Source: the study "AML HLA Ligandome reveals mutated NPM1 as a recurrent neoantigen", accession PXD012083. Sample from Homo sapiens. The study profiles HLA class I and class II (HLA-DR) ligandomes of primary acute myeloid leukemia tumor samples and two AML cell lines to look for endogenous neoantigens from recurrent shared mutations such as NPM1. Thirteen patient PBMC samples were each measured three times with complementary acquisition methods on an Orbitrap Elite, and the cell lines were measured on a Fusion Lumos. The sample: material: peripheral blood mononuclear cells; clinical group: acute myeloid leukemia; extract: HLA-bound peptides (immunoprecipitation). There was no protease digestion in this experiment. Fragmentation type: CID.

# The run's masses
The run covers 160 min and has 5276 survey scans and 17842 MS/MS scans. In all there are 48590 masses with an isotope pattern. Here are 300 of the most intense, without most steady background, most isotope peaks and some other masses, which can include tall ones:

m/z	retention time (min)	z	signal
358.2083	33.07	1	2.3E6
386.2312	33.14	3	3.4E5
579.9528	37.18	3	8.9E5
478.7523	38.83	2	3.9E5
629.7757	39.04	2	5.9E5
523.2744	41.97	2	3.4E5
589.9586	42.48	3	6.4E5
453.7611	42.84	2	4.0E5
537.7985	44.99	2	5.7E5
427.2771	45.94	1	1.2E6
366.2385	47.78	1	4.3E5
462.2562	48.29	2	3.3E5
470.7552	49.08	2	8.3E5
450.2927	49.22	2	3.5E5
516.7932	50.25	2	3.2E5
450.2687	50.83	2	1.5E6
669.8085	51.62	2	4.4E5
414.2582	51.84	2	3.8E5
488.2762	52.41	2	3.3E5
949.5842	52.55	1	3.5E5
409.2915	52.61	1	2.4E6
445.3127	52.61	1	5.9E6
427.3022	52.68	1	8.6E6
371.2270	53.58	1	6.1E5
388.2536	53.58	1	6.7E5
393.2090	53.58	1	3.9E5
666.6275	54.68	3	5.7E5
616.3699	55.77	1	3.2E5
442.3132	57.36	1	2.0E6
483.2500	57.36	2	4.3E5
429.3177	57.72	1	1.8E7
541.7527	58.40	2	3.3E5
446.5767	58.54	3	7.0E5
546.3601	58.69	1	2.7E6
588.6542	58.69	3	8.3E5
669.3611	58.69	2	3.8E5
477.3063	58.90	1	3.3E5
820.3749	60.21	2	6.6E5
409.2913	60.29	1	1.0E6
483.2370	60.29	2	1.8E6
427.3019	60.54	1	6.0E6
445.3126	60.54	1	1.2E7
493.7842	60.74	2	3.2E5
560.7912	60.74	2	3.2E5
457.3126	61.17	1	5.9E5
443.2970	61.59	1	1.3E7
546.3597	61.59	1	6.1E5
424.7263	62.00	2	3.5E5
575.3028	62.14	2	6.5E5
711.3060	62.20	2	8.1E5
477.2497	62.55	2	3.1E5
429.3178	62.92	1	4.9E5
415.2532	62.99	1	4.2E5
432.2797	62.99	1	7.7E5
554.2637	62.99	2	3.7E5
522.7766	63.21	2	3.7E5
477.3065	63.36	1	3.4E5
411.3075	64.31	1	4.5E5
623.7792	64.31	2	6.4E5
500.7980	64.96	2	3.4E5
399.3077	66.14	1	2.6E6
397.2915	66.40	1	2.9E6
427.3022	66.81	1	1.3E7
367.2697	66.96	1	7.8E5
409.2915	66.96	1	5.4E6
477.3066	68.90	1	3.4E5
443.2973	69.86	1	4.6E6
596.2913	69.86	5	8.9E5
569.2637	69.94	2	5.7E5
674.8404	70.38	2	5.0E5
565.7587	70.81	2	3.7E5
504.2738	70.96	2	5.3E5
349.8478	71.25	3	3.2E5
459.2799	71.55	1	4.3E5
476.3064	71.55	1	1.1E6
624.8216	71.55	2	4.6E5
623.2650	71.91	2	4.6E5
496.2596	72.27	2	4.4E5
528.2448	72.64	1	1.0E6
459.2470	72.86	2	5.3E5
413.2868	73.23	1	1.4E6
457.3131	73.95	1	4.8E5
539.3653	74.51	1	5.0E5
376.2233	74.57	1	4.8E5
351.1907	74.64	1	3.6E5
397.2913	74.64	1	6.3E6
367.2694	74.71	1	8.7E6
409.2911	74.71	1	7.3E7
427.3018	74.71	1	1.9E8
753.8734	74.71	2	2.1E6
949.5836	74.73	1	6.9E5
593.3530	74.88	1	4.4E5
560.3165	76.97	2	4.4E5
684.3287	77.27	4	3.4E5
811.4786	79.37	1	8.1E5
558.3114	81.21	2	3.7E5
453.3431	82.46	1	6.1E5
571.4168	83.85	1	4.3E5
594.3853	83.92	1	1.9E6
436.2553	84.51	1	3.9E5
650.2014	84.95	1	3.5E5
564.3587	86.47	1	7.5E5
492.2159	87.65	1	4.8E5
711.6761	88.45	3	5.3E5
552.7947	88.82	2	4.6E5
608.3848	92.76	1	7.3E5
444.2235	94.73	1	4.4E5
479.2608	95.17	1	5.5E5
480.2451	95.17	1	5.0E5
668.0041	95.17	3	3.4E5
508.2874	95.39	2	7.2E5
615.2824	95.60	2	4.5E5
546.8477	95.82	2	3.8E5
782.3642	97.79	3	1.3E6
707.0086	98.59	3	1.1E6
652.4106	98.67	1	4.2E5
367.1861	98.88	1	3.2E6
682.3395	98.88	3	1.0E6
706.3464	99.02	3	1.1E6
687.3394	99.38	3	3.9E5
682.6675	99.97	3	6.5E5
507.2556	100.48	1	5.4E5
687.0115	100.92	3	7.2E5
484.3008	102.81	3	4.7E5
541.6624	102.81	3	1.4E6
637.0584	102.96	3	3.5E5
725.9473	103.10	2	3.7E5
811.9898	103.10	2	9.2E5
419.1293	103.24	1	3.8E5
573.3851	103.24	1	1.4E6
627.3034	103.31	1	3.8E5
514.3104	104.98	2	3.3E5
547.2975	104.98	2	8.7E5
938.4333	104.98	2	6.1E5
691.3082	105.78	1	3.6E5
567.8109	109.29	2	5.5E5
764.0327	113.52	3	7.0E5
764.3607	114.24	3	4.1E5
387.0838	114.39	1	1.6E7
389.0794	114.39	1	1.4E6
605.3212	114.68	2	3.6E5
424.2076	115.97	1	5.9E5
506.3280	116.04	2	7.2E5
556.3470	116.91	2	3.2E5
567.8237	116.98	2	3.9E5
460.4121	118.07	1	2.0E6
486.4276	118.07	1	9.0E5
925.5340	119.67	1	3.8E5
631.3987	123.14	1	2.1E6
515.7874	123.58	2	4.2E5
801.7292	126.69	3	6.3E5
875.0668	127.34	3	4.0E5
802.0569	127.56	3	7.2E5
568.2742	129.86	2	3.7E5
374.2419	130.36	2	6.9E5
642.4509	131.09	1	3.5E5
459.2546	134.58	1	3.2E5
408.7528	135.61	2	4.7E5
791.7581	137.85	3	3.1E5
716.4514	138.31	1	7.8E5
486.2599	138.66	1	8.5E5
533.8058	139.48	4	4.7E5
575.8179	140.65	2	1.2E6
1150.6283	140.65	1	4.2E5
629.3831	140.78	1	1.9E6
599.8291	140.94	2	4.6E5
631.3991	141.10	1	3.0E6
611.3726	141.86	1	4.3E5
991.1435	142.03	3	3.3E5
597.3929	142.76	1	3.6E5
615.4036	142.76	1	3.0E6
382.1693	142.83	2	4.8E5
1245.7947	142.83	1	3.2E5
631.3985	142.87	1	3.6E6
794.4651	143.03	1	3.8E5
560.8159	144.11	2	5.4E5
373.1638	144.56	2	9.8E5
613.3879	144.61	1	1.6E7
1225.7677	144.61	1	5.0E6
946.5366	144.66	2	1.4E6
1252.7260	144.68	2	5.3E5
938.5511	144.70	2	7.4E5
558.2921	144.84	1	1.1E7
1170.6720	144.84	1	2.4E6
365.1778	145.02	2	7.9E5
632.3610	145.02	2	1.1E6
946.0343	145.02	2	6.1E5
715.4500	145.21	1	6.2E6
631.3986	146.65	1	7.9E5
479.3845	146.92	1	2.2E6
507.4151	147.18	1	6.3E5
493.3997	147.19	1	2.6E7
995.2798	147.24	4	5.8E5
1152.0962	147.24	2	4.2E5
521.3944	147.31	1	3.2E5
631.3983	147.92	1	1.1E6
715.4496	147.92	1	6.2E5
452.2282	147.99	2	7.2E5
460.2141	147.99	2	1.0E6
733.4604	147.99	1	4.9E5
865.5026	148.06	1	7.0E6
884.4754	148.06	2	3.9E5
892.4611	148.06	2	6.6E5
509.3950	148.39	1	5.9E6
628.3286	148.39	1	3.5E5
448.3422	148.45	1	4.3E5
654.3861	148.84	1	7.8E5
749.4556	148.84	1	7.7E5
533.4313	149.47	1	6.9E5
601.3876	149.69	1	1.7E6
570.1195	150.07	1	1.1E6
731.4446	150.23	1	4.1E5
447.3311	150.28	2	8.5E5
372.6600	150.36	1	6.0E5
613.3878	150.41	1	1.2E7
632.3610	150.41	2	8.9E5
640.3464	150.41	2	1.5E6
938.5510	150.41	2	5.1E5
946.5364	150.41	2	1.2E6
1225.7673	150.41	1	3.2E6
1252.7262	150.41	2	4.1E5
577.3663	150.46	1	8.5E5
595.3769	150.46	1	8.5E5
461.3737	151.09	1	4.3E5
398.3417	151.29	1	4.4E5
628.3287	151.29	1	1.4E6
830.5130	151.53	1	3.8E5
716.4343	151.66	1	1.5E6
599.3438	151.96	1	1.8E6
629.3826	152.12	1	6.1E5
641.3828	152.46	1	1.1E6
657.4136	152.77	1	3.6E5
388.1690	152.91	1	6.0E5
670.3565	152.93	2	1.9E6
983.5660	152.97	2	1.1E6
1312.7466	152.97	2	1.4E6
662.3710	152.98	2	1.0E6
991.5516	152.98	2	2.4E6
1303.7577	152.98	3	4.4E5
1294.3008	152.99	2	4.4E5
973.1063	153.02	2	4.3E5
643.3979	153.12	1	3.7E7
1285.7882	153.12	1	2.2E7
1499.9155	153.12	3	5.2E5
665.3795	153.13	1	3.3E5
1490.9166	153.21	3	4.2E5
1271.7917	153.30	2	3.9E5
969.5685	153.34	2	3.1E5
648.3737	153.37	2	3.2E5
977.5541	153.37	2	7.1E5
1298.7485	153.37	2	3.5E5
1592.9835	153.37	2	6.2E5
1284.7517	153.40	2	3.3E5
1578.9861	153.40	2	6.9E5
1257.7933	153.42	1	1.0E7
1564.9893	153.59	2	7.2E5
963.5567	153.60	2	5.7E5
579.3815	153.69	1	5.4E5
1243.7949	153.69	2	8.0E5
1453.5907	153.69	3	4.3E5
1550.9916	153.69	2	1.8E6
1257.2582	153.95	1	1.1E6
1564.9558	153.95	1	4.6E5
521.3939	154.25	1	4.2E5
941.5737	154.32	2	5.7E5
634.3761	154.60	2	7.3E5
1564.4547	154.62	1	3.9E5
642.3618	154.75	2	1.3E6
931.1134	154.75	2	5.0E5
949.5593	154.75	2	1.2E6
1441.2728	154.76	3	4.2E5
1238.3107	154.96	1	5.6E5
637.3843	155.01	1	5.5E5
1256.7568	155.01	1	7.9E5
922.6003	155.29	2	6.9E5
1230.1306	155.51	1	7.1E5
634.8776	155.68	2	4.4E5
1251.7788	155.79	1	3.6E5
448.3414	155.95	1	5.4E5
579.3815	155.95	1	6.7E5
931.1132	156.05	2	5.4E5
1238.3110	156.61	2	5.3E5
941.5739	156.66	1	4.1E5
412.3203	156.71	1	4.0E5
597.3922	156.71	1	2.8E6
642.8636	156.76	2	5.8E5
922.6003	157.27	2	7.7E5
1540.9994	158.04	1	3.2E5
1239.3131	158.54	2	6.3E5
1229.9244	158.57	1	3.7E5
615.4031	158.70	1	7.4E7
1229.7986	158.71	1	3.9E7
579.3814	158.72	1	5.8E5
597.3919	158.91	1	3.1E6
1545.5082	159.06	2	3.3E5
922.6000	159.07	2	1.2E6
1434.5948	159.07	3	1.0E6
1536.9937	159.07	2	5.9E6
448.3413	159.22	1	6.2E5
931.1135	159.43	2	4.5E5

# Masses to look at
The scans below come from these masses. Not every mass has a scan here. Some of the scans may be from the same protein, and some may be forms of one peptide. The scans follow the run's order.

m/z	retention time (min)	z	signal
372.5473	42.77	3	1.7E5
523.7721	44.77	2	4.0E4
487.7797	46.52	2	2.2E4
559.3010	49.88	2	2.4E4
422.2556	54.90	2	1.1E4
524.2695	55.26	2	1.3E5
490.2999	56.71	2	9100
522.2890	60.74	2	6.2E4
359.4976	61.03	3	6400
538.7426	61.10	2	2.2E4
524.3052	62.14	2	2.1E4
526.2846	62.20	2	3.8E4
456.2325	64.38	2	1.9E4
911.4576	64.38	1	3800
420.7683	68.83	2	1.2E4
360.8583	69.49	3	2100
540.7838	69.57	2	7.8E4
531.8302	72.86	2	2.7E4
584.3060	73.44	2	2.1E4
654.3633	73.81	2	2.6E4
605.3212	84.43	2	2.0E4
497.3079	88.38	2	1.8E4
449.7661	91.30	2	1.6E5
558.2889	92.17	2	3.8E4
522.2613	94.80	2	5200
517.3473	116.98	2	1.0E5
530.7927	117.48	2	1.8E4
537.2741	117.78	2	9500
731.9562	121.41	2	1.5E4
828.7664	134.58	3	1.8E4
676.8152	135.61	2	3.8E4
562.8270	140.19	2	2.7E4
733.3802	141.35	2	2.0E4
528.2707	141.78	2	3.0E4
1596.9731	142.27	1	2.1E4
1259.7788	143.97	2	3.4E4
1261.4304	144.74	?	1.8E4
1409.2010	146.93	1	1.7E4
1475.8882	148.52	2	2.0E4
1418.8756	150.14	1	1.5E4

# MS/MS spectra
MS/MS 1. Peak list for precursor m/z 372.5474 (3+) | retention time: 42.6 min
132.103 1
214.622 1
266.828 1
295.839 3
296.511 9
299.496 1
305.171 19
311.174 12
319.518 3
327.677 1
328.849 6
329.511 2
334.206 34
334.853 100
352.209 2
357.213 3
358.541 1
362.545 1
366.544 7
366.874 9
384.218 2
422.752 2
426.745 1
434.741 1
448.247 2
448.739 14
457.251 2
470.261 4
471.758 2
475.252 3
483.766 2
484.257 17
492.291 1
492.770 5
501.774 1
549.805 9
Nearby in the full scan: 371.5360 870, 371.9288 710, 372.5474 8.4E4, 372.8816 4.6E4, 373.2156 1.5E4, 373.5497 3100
Annotated peaks: 132.103 y1 +L; 422.752 y7^2+; 334.206 y8^3+ +R; 214.622 b3^2+ +DRR; 457.251 b7^2+; 492.770 b8^2+ +A; 492.291 y8-17^2+; 327.677 b5-17^2+; 384.218 b6-17^2+; 448.247 b7-18^2+; 448.739 b7-17^2+; 483.766 b8-18^2+; 484.257 b8-17^2+; 366.544 p-18^3+; 366.874 p-17^3+
Candidate sequences:
  DRRSRIEAL: near certain
Source protein: Protein fem-1 homolog B (FEM1B, Q9UK73)

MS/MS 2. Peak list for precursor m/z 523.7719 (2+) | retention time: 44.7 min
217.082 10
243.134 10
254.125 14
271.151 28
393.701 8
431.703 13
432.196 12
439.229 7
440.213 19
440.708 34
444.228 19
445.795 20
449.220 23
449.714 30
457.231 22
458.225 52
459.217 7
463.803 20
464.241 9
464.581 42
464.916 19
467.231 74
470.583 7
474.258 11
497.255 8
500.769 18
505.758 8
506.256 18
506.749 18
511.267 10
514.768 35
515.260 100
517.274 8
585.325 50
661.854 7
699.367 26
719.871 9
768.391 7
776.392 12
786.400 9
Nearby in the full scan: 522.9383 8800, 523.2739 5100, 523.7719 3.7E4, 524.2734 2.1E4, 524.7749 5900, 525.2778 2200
Annotated peaks: 776.392 y6; 271.151 b2 +NR; 457.231 b3 +W; 585.325 b4 +K; 699.367 b5 +N; 786.400 b6 +S; 393.701 b6^2+; 458.225 b7^2+ +E; 243.134 y2-18; 254.125 b2-17; 768.391 b6-18; 449.220 b7-18^2+; 449.714 b7-17^2+; 514.768 p-18^2+; 515.260 p-17^2+; 217.082 internal SE; 459.217 internal KNSE
Candidate sequences:
  NRWKNSEL: near certain
Source protein: Lipopolysaccharide-responsive and beige-like anchor protein (LRBA, P50851)

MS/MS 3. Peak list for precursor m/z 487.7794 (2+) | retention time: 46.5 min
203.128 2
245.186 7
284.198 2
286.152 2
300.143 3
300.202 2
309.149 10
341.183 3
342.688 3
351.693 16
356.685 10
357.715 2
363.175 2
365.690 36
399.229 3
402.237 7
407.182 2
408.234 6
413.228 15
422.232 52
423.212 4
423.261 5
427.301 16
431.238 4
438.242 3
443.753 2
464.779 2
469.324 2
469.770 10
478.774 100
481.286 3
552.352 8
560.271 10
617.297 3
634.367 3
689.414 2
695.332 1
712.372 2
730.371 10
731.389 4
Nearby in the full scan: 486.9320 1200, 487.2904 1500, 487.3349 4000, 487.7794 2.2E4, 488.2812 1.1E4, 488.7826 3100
Annotated peaks: 245.186 y2 +LL; 552.352 y5 +HGI; 689.414 y6 +H; 423.261 y7^2+ +R; 286.152 b2 +ER; 423.212 b3 +H; 560.271 b4 +H; 617.297 b5 +G; 309.149 b5^2+; 730.371 b6 +I; 365.690 b6^2+; 422.232 b7^2+ +L; 300.143 b5-18^2+; 712.372 b6-18; 356.685 b6-18^2+; 413.228 b7-18^2+; 478.774 p-18^2+; 284.198 internal GIL
Candidate sequences:
  ERHHGILL: near certain
Source protein: AP-1 complex subunit gamma-like 2 (AP1G2, O75843)

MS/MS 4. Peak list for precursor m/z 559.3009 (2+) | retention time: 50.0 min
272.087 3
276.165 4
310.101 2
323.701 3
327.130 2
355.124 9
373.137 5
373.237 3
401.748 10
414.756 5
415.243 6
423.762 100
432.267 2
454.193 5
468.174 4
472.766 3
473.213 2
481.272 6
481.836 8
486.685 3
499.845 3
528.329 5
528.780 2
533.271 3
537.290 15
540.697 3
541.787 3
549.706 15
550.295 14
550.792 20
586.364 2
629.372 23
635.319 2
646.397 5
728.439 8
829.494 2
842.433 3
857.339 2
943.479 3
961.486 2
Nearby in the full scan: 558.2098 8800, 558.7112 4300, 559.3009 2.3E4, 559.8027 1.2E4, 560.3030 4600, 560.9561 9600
Annotated peaks: 276.165 y2 +TR; 432.267 y3 +R; 646.397 y5 +TI; 323.701 y5^2+; 373.237 y6^2+ +V; 423.762 y7^2+ +T; 481.272 y8^2+ +D; 272.087 b2 +[Acetyl]-ND; 373.137 b3 +T; 842.433 b7; 943.479 b8 +T; 415.243 y3-17; 528.329 y4-17; 629.372 y5-17; 728.439 y6-17; 829.494 y7-17; 414.756 y7-18^2+; 472.766 y8-17^2+; 355.124 b3-18; 454.193 b4-18; 550.295 p-18^2+; 550.792 p-17^2+
Candidate sequences:
  [Acetyl]-NDTVTIRTR: near certain
Source protein: Small ribosomal subunit protein eS24 (RPS24, P62847)

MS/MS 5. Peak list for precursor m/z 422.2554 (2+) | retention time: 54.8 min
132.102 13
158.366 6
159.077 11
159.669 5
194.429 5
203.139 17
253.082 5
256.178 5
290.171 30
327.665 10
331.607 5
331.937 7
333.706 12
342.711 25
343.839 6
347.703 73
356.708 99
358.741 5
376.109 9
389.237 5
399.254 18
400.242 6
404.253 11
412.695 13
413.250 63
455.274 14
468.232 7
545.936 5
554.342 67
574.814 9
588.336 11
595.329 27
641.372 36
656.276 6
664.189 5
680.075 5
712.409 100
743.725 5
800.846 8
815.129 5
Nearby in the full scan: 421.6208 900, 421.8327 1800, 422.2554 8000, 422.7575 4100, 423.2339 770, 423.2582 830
Annotated peaks: 132.102 y1 +L; 203.139 y2 +A; 290.171 y3 +S; 389.237 y4 +V; 588.336 y7 +AGA; 256.178 b2 +VR; 455.274 b5 +AGA; 554.342 b6 +V; 641.372 b7 +S; 712.409 b8 +A; 356.708 b8^2+; 347.703 b8-18^2+; 413.250 p-18^2+; 159.077 internal SA
Candidate sequences:
  VRAGAVSAL: very likely
  RLGQVSAL: long shot
Source protein: Coatomer subunit gamma-1 (COPG1, Q9Y678)

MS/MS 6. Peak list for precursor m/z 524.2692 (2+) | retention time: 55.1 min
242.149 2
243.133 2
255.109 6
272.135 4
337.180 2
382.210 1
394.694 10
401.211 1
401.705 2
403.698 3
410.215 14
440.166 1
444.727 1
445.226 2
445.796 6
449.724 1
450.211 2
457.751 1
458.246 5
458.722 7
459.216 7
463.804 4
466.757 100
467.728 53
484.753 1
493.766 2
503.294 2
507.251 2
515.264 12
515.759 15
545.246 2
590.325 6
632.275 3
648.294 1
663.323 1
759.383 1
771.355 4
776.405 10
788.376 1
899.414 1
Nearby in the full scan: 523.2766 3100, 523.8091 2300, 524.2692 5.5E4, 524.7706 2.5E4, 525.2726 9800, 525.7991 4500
Annotated peaks: 503.294 y4; 590.325 y5 +S; 776.405 y6 +W; 466.757 y7^2+ +R; 272.135 b2 +DR; 545.246 b4 +WS; 632.275 b5 +S; 788.376 b6 +R; 394.694 b6^2+; 458.722 b7^2+ +Q; 242.149 y2-18; 243.133 y2-17; 759.383 y6-17; 457.751 y7-18^2+; 458.246 y7-17^2+; 255.109 b2-17; 771.355 b6-17; 899.414 b7-17; 450.211 b7-17^2+; 515.264 p-18^2+; 515.759 p-17^2+
Candidate sequences:
  DRWSSRQL: near certain
Source protein: Protein angel homolog 1 (ANGEL1, Q9UNK9)

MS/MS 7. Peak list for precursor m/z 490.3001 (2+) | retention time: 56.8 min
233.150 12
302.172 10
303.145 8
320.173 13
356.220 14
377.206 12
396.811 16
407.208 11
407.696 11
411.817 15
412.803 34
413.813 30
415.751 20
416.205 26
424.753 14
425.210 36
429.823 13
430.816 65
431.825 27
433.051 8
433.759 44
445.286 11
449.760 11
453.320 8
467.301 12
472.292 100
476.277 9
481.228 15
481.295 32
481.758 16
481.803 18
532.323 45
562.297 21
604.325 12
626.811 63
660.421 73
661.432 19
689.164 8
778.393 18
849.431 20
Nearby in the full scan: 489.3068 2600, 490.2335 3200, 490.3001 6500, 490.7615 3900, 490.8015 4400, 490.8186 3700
Annotated peaks: 233.150 y2 +TL; 320.173 b2 +YR; 532.323 b4 +IV; 660.421 b5 +K; 424.753 b7^2+ +ST; 302.172 y3-18; 303.145 b2-17; 415.751 b7-18^2+; 481.295 p-18^2+
Candidate sequences:
  YRIVKSTL: very likely
Source protein: Phosphorylase b kinase regulatory subunit beta (PHKB, Q93100)

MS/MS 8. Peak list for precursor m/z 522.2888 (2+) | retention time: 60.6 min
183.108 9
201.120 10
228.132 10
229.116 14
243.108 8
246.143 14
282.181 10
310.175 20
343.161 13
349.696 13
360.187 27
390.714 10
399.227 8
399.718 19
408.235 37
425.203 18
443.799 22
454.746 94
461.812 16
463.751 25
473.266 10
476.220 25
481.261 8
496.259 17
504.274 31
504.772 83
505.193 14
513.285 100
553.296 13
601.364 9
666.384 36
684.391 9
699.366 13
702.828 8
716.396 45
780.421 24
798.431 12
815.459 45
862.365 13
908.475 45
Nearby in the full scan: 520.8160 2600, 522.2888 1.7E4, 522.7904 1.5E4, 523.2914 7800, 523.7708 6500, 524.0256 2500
Annotated peaks: 246.143 y2 +QV; 360.187 y3 +N; 473.266 y4 +I; 601.364 y5 +K; 716.396 y6 +D; 815.459 y7 +V; 408.235 y7^2+; 229.116 b2 +EV; 684.391 b6; 798.431 b7 +N; 399.718 b7^2+; 463.751 b8^2+ +Q; 228.132 y2-18; 343.161 y3-17; 699.366 y6-17; 349.696 y6-18^2+; 399.227 y7-18^2+; 310.175 b3-18; 425.203 b4-18; 553.296 b5-18; 666.384 b6-18; 780.421 b7-18; 390.714 b7-18^2+; 908.475 b8-18; 454.746 b8-18^2+; 201.120 a2; 513.285 p-18^2+; 243.108 internal NQ
Candidate sequences:
  EVVDKINQV: near certain
Source protein: Nesprin-2 (SYNE2, Q8WXH0)

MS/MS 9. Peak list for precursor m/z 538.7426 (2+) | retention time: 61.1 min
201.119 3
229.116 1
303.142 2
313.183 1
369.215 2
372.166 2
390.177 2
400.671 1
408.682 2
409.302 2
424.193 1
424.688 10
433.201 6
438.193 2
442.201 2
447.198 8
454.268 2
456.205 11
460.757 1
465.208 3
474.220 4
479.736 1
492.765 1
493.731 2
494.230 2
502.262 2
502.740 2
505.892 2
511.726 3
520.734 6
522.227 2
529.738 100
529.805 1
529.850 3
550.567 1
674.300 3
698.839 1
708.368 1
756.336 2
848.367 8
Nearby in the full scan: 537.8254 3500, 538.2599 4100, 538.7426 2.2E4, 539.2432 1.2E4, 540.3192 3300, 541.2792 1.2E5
Annotated peaks: 303.142 y2 +HF; 390.177 y3 +S; 674.300 y5 +HF; 848.367 y7 +SS; 424.688 y7^2+; 474.220 y8^2+ +V; 229.116 b2 +EV; 456.205 b8^2+; 372.166 y3-18; 465.208 y8-18^2+; 522.227 b5-18; 756.336 b7-18; 447.198 b8-18^2+; 529.738 p-18^2+
Candidate sequences:
  EVSSHFSHF: near certain
Source protein: Transcription factor TFIIIB component B'' homolog (BDP1, A6H8Y1)

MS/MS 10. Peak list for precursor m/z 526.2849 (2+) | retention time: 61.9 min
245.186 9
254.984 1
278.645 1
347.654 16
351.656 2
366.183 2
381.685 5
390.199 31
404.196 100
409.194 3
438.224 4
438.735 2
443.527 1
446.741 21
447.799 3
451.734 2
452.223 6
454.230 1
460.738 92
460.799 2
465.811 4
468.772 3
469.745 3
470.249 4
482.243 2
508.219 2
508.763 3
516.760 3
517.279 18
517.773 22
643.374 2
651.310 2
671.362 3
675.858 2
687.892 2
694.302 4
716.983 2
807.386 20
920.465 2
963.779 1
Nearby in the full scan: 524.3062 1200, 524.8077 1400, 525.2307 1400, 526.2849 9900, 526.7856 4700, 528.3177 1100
Annotated peaks: 245.186 y2 +LL; 643.374 y6; 468.772 y8^2+ +RH; 409.194 b3 +DRH; 694.302 b6 +NGN; 347.654 b6^2+; 807.386 b7 +I; 404.196 b7^2+; 920.465 b8 +L; 460.738 b8^2+; 451.734 b8-18^2+; 452.223 b8-17^2+; 517.279 p-18^2+; 517.773 p-17^2+
Candidate sequences:
  DRHNGNILL: near certain
Source protein: Phosphatidylinositol 4-kinase beta (PI4KB, Q9UBF8)

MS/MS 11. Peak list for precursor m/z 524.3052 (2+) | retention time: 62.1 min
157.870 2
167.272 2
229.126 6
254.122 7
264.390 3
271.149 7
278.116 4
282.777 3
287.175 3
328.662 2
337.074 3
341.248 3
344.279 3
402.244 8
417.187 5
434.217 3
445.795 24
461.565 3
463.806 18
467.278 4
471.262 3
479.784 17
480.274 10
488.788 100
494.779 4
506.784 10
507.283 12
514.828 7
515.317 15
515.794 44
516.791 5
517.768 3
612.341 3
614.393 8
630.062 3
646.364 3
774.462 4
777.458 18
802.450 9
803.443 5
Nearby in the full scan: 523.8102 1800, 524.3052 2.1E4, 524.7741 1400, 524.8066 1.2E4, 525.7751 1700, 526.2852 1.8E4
Annotated peaks: 402.244 y4; 614.393 y6 +VL; 777.458 y7 +Y; 467.278 y8^2+ +R; 271.149 b2 +NR; 434.217 b3 +Y; 646.364 b5 +VL; 802.450 b7 +GV; 479.784 b8^2+ +R; 229.126 y2-17; 254.122 b2-17; 417.187 b3-17; 471.262 b8-17^2+; 774.462 a7; 515.794 p-17^2+
Candidate sequences:
  NRYVLGVRA: near certain
Source protein: Tyrosine-protein kinase Fes/Fps (FES, P07332)

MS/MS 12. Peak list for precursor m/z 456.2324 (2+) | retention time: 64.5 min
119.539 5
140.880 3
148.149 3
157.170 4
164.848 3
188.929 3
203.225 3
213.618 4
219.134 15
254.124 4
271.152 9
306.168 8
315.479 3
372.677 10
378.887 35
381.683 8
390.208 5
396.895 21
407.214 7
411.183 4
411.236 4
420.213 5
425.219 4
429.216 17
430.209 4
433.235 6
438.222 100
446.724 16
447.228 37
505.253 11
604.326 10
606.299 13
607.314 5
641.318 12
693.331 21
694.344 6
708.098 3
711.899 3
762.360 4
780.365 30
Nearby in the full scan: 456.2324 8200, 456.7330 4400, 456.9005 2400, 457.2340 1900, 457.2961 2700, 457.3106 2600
Annotated peaks: 219.134 y2 +SL; 306.168 y3 +S; 407.214 y4 +T; 641.318 y6 +FS; 271.152 b2 +NR; 505.253 b4 +FS; 606.299 b5 +T; 693.331 b6 +S; 780.365 b7 +S; 390.208 y7-18^2+; 254.124 b2-17; 762.360 b7-18; 381.683 b7-18^2+; 447.228 p-18^2+
Candidate sequences:
  NRFSTSSL: near certain
Source protein: General transcription factor 3C polypeptide 5 (GTF3C5, Q9Y5Q8)

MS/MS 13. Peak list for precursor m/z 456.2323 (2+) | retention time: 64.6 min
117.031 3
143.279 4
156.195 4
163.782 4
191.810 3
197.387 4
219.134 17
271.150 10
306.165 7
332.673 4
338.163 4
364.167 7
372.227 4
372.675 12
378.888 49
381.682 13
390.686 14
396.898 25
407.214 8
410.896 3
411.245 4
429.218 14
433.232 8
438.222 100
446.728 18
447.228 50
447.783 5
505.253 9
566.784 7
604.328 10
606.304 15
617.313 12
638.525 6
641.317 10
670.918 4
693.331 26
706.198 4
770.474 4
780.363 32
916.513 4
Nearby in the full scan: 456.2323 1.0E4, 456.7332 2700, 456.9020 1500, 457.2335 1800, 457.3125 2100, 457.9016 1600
Same precursor as scan 12 and at about the same time. Shared peaks include scan 12's b4, b5, b6, b7, y2, y3, y4 and y6.
Annotated peaks: 219.134 y2 +SL; 306.165 y3 +S; 407.214 y4 +T; 641.317 y6 +FS; 271.150 b2 +NR; 505.253 b4 +FS; 606.304 b5 +T; 693.331 b6 +S; 780.363 b7 +S; 390.686 b7^2+; 338.163 b6-18^2+; 381.682 b7-18^2+; 447.228 p-18^2+
Candidate sequences:
  NRFSTSSL: near certain
Source protein: General transcription factor 3C polypeptide 5 (GTF3C5, Q9Y5Q8)

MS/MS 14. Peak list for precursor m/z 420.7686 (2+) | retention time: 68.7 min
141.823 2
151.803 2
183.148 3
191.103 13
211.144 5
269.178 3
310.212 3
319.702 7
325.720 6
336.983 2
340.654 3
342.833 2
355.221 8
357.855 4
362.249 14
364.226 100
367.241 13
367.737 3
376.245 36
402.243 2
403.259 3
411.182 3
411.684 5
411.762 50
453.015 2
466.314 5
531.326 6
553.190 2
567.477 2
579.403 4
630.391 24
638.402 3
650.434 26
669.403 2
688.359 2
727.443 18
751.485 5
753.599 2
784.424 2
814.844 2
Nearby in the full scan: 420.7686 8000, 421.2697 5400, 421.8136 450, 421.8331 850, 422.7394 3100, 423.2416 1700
Annotated peaks: 191.103 y2 +TA; 531.326 y5 +RLA; 630.391 y6 +V; 727.443 y7 +P; 364.226 y7^2+; 211.144 b2 +LP; 310.212 b3 +V; 466.314 b4 +R; 579.403 b5 +L; 650.434 b6 +A; 325.720 b6^2+; 751.485 b7 +T; 376.245 b7^2+; 355.221 y7-18^2+; 367.241 b7-18^2+; 367.737 b7-17^2+; 183.148 a2; 411.762 p-18^2+; 638.402 internal PVRLAT
Candidate sequences:
  LPVRLATA: near certain
Source protein: Patatin-like phospholipase domain-containing protein 2 (PNPLA2, Q96AD5)

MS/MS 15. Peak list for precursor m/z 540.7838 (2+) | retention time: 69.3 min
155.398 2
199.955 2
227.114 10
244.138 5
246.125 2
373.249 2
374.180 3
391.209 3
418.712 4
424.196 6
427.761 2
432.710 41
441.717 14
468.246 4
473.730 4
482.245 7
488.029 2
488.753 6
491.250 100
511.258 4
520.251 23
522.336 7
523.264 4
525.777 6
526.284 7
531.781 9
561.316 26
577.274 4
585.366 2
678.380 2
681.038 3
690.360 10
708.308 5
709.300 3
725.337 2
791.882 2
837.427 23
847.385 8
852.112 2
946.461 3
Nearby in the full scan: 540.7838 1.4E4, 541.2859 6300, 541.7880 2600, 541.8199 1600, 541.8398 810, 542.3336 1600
Annotated peaks: 561.316 y5; 690.360 y6 +E; 837.427 y7 +F; 244.138 b2 +SR; 391.209 b3 +F; 520.251 b4 +E; 577.274 b5 +G; 708.308 b6 +M; 432.710 b7^2+ +R; 482.245 b8^2+ +V; 488.753 y8-17^2+; 227.114 b2-17; 374.180 b3-17; 847.385 b7-17; 424.196 b7-17^2+; 946.461 b8-17; 473.730 b8-17^2+; 531.781 p-18^2+
Candidate sequences:
  SRFEGMRVV: near certain
Source protein: Sodium channel protein type 5 subunit alpha (SCN5A, Q14524) (or a close relative)

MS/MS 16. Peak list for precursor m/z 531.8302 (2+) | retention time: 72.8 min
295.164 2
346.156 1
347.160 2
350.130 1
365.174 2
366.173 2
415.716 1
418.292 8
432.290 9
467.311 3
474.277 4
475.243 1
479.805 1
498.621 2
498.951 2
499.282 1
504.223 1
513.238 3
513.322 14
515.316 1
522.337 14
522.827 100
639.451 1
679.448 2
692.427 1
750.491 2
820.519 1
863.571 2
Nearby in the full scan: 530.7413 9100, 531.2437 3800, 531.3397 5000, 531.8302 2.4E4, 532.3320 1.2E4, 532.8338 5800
Annotated peaks: 295.164 y2 +LY; 692.427 y6; 820.519 y7 +K; 467.311 y8^2+ +L; 679.448 b6-18; 750.491 b7-18; 863.571 b8-18; 432.290 b8-18^2+; 522.827 p-18^2+
Candidate sequences:
  ELKKVVALY: near certain
Source protein: Tyrosine-protein kinase BTK (BTK, Q06187)

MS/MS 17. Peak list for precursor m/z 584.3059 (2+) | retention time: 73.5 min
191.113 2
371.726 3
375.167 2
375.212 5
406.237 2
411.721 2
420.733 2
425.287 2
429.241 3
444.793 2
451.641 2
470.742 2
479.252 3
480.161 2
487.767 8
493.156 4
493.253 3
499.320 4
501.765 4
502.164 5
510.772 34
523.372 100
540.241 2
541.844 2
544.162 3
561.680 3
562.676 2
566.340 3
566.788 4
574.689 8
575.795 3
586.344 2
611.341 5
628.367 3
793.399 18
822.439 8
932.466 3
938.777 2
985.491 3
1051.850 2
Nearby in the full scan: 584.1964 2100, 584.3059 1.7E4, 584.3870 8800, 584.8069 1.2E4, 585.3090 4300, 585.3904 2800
Annotated peaks: 540.241 y4; 793.399 y6 +PR; 375.212 b3 +AFR; 628.367 b5 +PR; 501.765 b8^2+ +PNY; 932.466 y7-17; 611.341 b5-17; 822.439 b7-17; 411.721 b7-17^2+; 985.491 b8-17; 493.253 b8-17^2+; 575.795 p-17^2+; 375.167 internal PNY
Candidate sequences:
  AFRPRPNYF: very likely
Source protein: Ganglioside-induced differentiation-associated protein 1 (GDAP1, Q8TB36)

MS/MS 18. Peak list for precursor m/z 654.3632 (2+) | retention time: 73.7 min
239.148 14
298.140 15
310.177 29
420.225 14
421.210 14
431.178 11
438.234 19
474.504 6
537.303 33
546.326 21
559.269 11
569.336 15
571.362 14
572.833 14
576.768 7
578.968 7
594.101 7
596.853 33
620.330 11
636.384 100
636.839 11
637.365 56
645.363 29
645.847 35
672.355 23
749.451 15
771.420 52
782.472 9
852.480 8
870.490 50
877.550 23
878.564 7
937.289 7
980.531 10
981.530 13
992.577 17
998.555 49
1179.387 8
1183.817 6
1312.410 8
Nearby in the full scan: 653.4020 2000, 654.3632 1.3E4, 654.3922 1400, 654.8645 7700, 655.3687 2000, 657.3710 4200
Annotated peaks: 310.177 y2 +KY; 438.234 y3 +Q; 537.303 y4 +V; 749.451 y6 +IV; 877.550 y7 +K; 992.577 y8 +D; 546.326 y9^2+ +V; 596.853 y10^2+ +T; 431.178 b4; 559.269 b5 +K; 672.355 b6 +I; 771.420 b7 +V; 870.490 b8 +V; 998.555 b9 +Q; 420.225 y3-18; 421.210 y3-17; 298.140 b3-18; 852.480 b8-18; 980.531 b9-18; 981.530 b9-17; 645.363 p-18^2+; 645.847 p-17^2+
Candidate sequences:
  DTVDKIVVQKY: near certain
Source protein: Heterogeneous nuclear ribonucleoprotein A3 (HNRNPA3, P51991)

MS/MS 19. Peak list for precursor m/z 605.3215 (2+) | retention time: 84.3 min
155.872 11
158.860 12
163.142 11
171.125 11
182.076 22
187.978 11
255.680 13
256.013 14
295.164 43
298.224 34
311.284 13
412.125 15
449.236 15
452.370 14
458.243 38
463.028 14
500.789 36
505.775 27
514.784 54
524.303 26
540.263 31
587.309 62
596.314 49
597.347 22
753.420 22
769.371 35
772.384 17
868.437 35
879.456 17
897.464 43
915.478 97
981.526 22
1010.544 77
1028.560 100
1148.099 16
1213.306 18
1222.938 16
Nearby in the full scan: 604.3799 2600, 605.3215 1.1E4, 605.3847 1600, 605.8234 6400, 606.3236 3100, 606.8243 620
Annotated peaks: 295.164 y2 +LY; 524.303 y4 +TK; 753.420 y6 +TQ; 868.437 y7 +D; 981.526 y8 +I; 915.478 b8; 458.243 b8^2+; 1028.560 b9 +L; 514.784 b9^2+; 540.263 b5-18; 769.371 b7-18; 897.464 b8-18; 449.236 b8-18^2+; 1010.544 b9-18; 505.775 b9-18^2+; 596.314 p-18^2+
Candidate sequences:
  EVIDTQTKLY: near certain
Source protein: SNF-related serine/threonine-protein kinase (SNRK, Q9NRH2)

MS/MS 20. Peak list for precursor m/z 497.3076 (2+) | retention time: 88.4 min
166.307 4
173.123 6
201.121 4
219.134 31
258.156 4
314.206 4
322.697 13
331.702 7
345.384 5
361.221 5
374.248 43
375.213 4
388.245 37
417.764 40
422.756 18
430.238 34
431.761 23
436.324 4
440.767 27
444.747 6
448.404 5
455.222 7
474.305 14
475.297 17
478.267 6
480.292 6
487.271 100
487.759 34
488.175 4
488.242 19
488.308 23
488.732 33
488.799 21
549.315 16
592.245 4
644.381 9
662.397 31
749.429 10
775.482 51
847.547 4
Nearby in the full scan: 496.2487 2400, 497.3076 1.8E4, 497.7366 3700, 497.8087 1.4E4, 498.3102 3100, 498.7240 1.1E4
Annotated peaks: 219.134 y2 +SL; 258.156 b2 +TR; 549.315 b4 +YK; 662.397 b5 +I; 331.702 b5^2+; 775.482 b6 +I; 388.245 b6^2+; 431.761 b7^2+ +S; 201.121 y2-18; 314.206 y3-18; 644.381 b5-18; 322.697 b5-18^2+; 422.756 b7-18^2+; 488.308 p-18^2+; 488.799 p-17^2+
Candidate sequences:
  TRYKIISL: very likely
Source protein: 5'-3' exoribonuclease 1 (XRN1, Q8IZH2)

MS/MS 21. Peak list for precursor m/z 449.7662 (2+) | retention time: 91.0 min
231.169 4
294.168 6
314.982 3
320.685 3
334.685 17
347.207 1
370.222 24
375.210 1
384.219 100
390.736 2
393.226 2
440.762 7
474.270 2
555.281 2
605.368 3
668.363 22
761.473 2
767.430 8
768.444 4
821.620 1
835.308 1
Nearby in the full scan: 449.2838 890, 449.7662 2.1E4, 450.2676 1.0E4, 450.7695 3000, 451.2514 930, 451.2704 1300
Annotated peaks: 231.169 y2 +VL; 605.368 y6; 761.473 y7 +R; 294.168 b2 +HR; 555.281 b5 +FGG; 668.363 b6 +L; 334.685 b6^2+; 767.430 b7 +V; 384.219 b7^2+; 375.210 b7-18^2+; 440.762 p-18^2+
Candidate sequences:
  HRFGGLVL: near certain
Source protein: 18S rRNA aminocarboxypropyltransferase (TSR3, Q9UJK0)

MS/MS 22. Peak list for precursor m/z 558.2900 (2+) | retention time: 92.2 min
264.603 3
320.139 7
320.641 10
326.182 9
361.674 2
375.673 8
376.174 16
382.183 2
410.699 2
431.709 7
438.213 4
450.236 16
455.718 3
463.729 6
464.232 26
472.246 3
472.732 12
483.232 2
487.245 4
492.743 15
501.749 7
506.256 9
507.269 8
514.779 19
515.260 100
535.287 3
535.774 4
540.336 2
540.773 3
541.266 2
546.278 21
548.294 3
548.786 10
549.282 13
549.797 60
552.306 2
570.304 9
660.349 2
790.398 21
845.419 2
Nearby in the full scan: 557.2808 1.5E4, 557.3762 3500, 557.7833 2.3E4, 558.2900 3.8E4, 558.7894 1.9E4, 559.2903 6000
Annotated peaks: 326.182 y3 +HGL; 570.304 y5 +PF; 546.278 b4; 790.398 b6 +PF; 464.232 b7^2+ +H; 492.743 b8^2+ +G; 455.718 b7-17^2+; 549.282 p-18^2+
Candidate sequences:
  NRFQPFHGL: near certain
Source protein: 5'-3' exonuclease PLD4 (PLD4, Q96BZ4)

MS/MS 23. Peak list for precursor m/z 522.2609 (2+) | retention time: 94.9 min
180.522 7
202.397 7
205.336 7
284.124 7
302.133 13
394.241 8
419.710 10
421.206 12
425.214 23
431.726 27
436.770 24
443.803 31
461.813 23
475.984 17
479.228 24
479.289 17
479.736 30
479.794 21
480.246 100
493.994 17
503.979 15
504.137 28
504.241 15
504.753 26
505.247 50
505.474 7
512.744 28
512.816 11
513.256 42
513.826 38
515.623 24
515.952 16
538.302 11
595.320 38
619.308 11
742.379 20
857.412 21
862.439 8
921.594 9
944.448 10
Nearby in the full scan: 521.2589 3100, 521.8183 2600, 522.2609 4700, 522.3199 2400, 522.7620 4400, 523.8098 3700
Annotated peaks: 425.214 y3 +SRY; 538.302 y4 +L; 595.320 y5 +G; 742.379 y6 +F; 857.412 y7 +D; 944.448 y8 +S; 302.133 b3 +VSD; 619.308 b6 +FGL; 862.439 b8 +SR; 431.726 b8^2+; 284.124 b3-18; 513.256 p-18^2+
Candidate sequences:
  VSDFGLSRY: near certain
Source protein: Tyrosine-protein kinase BTK (BTK, Q06187) (or a close relative)

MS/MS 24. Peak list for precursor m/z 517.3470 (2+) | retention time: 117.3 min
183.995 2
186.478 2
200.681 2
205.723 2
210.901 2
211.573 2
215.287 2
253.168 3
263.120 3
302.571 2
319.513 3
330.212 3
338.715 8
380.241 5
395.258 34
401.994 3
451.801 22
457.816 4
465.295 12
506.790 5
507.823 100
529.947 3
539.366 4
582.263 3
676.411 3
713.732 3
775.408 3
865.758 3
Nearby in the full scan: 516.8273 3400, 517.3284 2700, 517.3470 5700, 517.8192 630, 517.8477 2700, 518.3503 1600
Annotated peaks: none
Candidate sequences: unassigned

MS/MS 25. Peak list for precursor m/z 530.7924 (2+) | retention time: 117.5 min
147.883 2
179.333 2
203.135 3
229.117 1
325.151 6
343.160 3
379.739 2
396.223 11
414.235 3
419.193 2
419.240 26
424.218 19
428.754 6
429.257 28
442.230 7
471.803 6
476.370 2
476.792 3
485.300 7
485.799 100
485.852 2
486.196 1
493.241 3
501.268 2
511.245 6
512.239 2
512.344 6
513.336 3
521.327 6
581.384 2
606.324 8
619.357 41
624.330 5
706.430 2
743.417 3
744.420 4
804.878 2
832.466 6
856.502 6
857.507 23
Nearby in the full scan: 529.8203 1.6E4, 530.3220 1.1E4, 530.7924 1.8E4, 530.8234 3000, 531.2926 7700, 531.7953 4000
Annotated peaks: 419.240 y3 +PRF; 619.357 y5 +SL; 832.466 y7 +NV; 229.117 b2 +EV; 343.160 b3 +N; 442.230 b4 +V; 325.151 b3-18; 424.218 b4-18; 511.245 b5-18; 512.239 b5-17; 624.330 b6-18; 414.235 a4
Candidate sequences:
  EVNVSLPRF: near certain
Source protein: Leukocyte elastase inhibitor (SERPINB1, P30740)

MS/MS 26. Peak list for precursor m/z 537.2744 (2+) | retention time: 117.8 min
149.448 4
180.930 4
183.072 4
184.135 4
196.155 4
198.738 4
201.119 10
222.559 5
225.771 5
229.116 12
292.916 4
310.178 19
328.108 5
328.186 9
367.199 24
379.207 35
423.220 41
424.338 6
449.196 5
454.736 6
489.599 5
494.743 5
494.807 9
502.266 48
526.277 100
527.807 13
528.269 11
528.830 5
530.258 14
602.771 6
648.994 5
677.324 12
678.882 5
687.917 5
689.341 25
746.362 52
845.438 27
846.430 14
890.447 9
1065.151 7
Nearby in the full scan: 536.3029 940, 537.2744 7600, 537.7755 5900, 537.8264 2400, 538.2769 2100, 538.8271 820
Annotated peaks: 379.207 y3 +GRF; 526.277 y4 +F; 689.341 y5 +Y; 746.362 y6 +G; 845.438 y7 +V; 423.220 y7^2+; 229.116 b2 +EV; 328.186 b3 +V; 454.736 b8^2+; 310.178 b3-18; 367.199 b4-18; 530.258 b5-18; 677.324 b6-18; 890.447 b8-18; 201.119 a2; 528.269 p-18^2+
Candidate sequences:
  EVVGYFGRF: near certain
Source protein: WD repeat-containing protein 35 (WDR35, Q9P2L0)

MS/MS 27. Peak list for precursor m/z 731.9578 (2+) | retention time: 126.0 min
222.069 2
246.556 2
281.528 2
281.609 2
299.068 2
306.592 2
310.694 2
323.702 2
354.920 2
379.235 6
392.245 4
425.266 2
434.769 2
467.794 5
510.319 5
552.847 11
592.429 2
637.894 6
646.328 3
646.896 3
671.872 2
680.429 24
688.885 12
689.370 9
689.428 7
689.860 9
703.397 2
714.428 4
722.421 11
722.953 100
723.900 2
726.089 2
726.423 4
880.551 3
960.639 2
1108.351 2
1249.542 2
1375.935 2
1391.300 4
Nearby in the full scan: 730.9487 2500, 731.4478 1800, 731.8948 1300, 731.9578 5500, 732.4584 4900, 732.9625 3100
Annotated peaks: none
Candidate sequences: no peptide assigned

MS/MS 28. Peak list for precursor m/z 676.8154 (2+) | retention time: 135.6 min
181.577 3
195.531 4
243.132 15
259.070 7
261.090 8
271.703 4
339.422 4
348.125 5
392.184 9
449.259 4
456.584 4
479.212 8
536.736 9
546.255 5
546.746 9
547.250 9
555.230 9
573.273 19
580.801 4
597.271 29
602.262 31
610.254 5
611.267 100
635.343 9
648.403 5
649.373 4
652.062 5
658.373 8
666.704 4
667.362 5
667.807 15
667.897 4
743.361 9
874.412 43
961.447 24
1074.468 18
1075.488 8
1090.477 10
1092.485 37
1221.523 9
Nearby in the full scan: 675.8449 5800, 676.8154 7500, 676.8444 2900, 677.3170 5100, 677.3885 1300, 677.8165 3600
Annotated peaks: 392.184 y3 +MEL; 479.212 y4 +S; 610.254 y5 +M; 743.361 b6; 874.412 b7 +M; 961.447 b8 +S; 1092.485 b9 +M; 546.746 b9^2+; 1221.523 b10 +E; 611.267 b10^2+; 243.132 y2-18; 1074.468 b9-18; 602.262 b10-18^2+; 667.807 p-18^2+; 261.090 internal ME; 348.125 internal SME; 547.250 b9^2+ 13C
Candidate sequences:
  LSLHEYMSMEL: near certain
Source protein: Succinate--CoA ligase [ADP-forming] subunit beta, mitochondrial (SUCLA2, Q9P2R7)

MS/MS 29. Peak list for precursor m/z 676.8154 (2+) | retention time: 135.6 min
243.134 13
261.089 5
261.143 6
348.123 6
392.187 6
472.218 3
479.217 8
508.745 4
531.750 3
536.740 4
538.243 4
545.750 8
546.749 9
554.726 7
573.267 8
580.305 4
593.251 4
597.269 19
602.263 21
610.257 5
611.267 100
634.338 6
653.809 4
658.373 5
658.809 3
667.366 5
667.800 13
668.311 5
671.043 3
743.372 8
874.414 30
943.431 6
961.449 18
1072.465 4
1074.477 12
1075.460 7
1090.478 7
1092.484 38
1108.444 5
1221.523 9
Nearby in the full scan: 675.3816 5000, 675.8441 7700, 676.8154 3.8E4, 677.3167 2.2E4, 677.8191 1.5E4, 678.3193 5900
Same precursor as scan 28 and at about the same time. Recurring here: scan 28's b8, b9, b9^2+, b10, b10^2+, y3, y4 and y5.
Annotated peaks: 261.143 y2 +EL; 392.187 y3 +M; 479.217 y4 +S; 610.257 y5 +M; 580.305 b5; 743.372 b6 +Y; 874.414 b7 +M; 961.449 b8 +S; 1092.484 b9 +M; 546.749 b9^2+; 1221.523 b10 +E; 611.267 b10^2+; 243.134 y2-18; 943.431 b8-18; 472.218 b8-18^2+; 1074.477 b9-18; 602.263 b10-18^2+; 667.800 p-18^2+; 668.311 p-17^2+; 261.089 internal ME; 348.123 internal SME
Candidate sequences:
  LSLHEYMSMEL: near certain
Source protein: Succinate--CoA ligase [ADP-forming] subunit beta, mitochondrial (SUCLA2, Q9P2R7)

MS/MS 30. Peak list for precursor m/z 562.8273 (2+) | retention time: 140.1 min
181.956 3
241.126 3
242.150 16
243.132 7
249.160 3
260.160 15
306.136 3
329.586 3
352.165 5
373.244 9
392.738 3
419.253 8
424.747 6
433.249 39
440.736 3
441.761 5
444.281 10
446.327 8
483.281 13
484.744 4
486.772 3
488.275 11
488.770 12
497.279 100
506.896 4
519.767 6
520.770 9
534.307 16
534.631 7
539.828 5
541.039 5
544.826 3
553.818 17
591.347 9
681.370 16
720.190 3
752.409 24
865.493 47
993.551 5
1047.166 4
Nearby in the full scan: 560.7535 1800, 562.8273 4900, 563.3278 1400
Annotated peaks: 260.160 y2 +QL; 373.244 y3 +L; 444.281 y4 +A; 591.347 y5 +F; 534.307 b4; 681.370 b5 +F; 752.409 b6 +A; 865.493 b7 +L; 433.249 b7^2+; 993.551 b8 +Q; 497.279 b8^2+; 242.150 y2-18; 243.132 y2-17; 488.275 b8-18^2+; 488.770 b8-17^2+; 553.818 p-18^2+
Candidate sequences:
  TRYLFALQL: near certain
Source protein: FERM, ARHGEF and pleckstrin domain-containing protein 2 (FARP2, O94887)

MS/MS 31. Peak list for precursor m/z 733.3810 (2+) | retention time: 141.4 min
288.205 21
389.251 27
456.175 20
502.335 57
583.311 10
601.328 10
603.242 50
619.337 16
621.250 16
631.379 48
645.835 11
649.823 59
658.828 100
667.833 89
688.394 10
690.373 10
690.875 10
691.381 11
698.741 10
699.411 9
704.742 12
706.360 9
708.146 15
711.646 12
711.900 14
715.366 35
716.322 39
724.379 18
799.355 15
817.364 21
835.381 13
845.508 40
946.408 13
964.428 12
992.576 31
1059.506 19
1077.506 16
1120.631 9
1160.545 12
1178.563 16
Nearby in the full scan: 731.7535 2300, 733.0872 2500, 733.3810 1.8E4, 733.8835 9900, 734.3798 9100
Annotated peaks: 288.205 y2 +RL; 389.251 y3 +T; 502.335 y4 +L; 631.379 y5 +E; 845.508 y7 +LT; 992.576 y8 +F; 1120.631 y9 +Q; 621.250 b5; 835.381 b7 +LT; 964.428 b8 +E; 1077.506 b9 +L; 1178.563 b10 +T; 667.833 b11^2+ +R; 456.175 b4-18; 603.242 b5-18; 716.322 b6-18; 817.364 b7-18; 946.408 b8-18; 1059.506 b9-18; 1160.545 b10-18; 658.828 b11-18^2+; 724.379 p-18^2+
Candidate sequences:
  ESEQFLTELTRL: near certain
Source protein: Signal recognition particle 14 kDa protein (SRP14, P37108)

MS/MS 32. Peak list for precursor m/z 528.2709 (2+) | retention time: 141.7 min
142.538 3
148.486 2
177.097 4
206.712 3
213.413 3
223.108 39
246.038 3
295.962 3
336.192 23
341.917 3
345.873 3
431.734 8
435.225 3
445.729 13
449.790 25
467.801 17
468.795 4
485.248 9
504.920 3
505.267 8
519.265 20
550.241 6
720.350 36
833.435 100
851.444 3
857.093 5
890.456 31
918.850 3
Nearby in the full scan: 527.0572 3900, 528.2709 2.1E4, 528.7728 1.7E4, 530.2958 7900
Annotated peaks: 223.108 y2 +GF; 336.192 y3 +L; 550.241 b4; 720.350 b6 +GL; 833.435 b7 +L; 890.456 b8 +G; 445.729 b8^2+; 519.265 p-18^2+
Candidate sequences:
  MRFDGLLGF: near certain
Source protein: Tudor-interacting repair regulator protein (NUDT16L1, Q9BRJ7)

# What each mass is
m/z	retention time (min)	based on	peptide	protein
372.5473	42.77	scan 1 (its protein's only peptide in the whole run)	DRRSRIEAL	FEM1B (rests on one peptide)
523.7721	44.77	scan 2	NRWKNSEL	LRBA
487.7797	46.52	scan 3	ERHHGILL	AP1G2
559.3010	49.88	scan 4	[Acetyl]-NDTVTIRTR	RPS24
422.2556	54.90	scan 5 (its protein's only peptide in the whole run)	VRAGAVSAL	COPG1 (rests on one peptide)
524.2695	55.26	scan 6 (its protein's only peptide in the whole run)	DRWSSRQL	ANGEL1 (rests on one peptide)
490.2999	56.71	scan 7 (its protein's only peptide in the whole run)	YRIVKSTL	PHKB (rests on one peptide)
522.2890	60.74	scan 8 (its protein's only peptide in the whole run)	EVVDKINQV	SYNE2 (rests on one peptide)
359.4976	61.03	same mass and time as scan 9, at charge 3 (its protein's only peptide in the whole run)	EVSSHFSHF	BDP1 (rests on one peptide)
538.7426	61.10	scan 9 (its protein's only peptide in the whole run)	EVSSHFSHF	BDP1 (rests on one peptide)
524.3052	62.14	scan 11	NRYVLGVRA	FES
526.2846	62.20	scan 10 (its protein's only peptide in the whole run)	DRHNGNILL	PI4KB (rests on one peptide)
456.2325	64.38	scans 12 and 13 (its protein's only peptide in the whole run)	NRFSTSSL	GTF3C5 (rests on one peptide)
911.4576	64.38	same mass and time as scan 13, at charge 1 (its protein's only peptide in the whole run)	NRFSTSSL	GTF3C5 (rests on one peptide)
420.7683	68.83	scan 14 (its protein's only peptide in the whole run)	LPVRLATA	PNPLA2 (rests on one peptide)
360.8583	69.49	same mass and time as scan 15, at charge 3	SRFEGMRVV	SCN5A (or a close relative)
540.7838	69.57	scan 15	SRFEGMRVV	SCN5A (or a close relative)
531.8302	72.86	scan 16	ELKKVVALY	BTK
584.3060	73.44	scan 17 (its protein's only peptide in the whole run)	AFRPRPNYF	GDAP1 (rests on one peptide)
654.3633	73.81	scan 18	DTVDKIVVQKY	HNRNPA3
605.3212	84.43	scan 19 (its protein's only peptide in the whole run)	EVIDTQTKLY	SNRK (rests on one peptide)
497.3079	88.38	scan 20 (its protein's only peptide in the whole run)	TRYKIISL	XRN1 (rests on one peptide)
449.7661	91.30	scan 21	HRFGGLVL	TSR3
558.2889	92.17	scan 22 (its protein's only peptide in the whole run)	NRFQPFHGL	PLD4 (rests on one peptide)
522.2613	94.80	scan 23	VSDFGLSRY	BTK (or a close relative)
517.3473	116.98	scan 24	unlabelled	-
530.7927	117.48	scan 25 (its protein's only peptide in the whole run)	EVNVSLPRF	SERPINB1 (rests on one peptide)
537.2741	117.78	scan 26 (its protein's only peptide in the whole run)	EVVGYFGRF	WDR35 (rests on one peptide)
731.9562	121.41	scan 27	unlabelled	-
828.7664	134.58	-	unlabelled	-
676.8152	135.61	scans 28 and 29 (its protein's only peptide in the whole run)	LSLHEYMSMEL	SUCLA2 (rests on one peptide)
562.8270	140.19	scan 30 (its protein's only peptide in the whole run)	TRYLFALQL	FARP2 (rests on one peptide)
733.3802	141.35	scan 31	ESEQFLTELTRL	SRP14
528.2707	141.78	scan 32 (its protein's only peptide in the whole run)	MRFDGLLGF	NUDT16L1 (rests on one peptide)
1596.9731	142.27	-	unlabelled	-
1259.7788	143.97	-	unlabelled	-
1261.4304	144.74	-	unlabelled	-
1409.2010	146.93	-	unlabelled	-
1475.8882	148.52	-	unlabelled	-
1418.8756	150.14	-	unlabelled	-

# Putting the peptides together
- Scans 16 and 23: 2 peptides of Tyrosine-protein kinase BTK (BTK, Q06187). These scans cover residues 215-223 and 537-545 of its 659 residues. 1 of the peptides could also come from a close relative.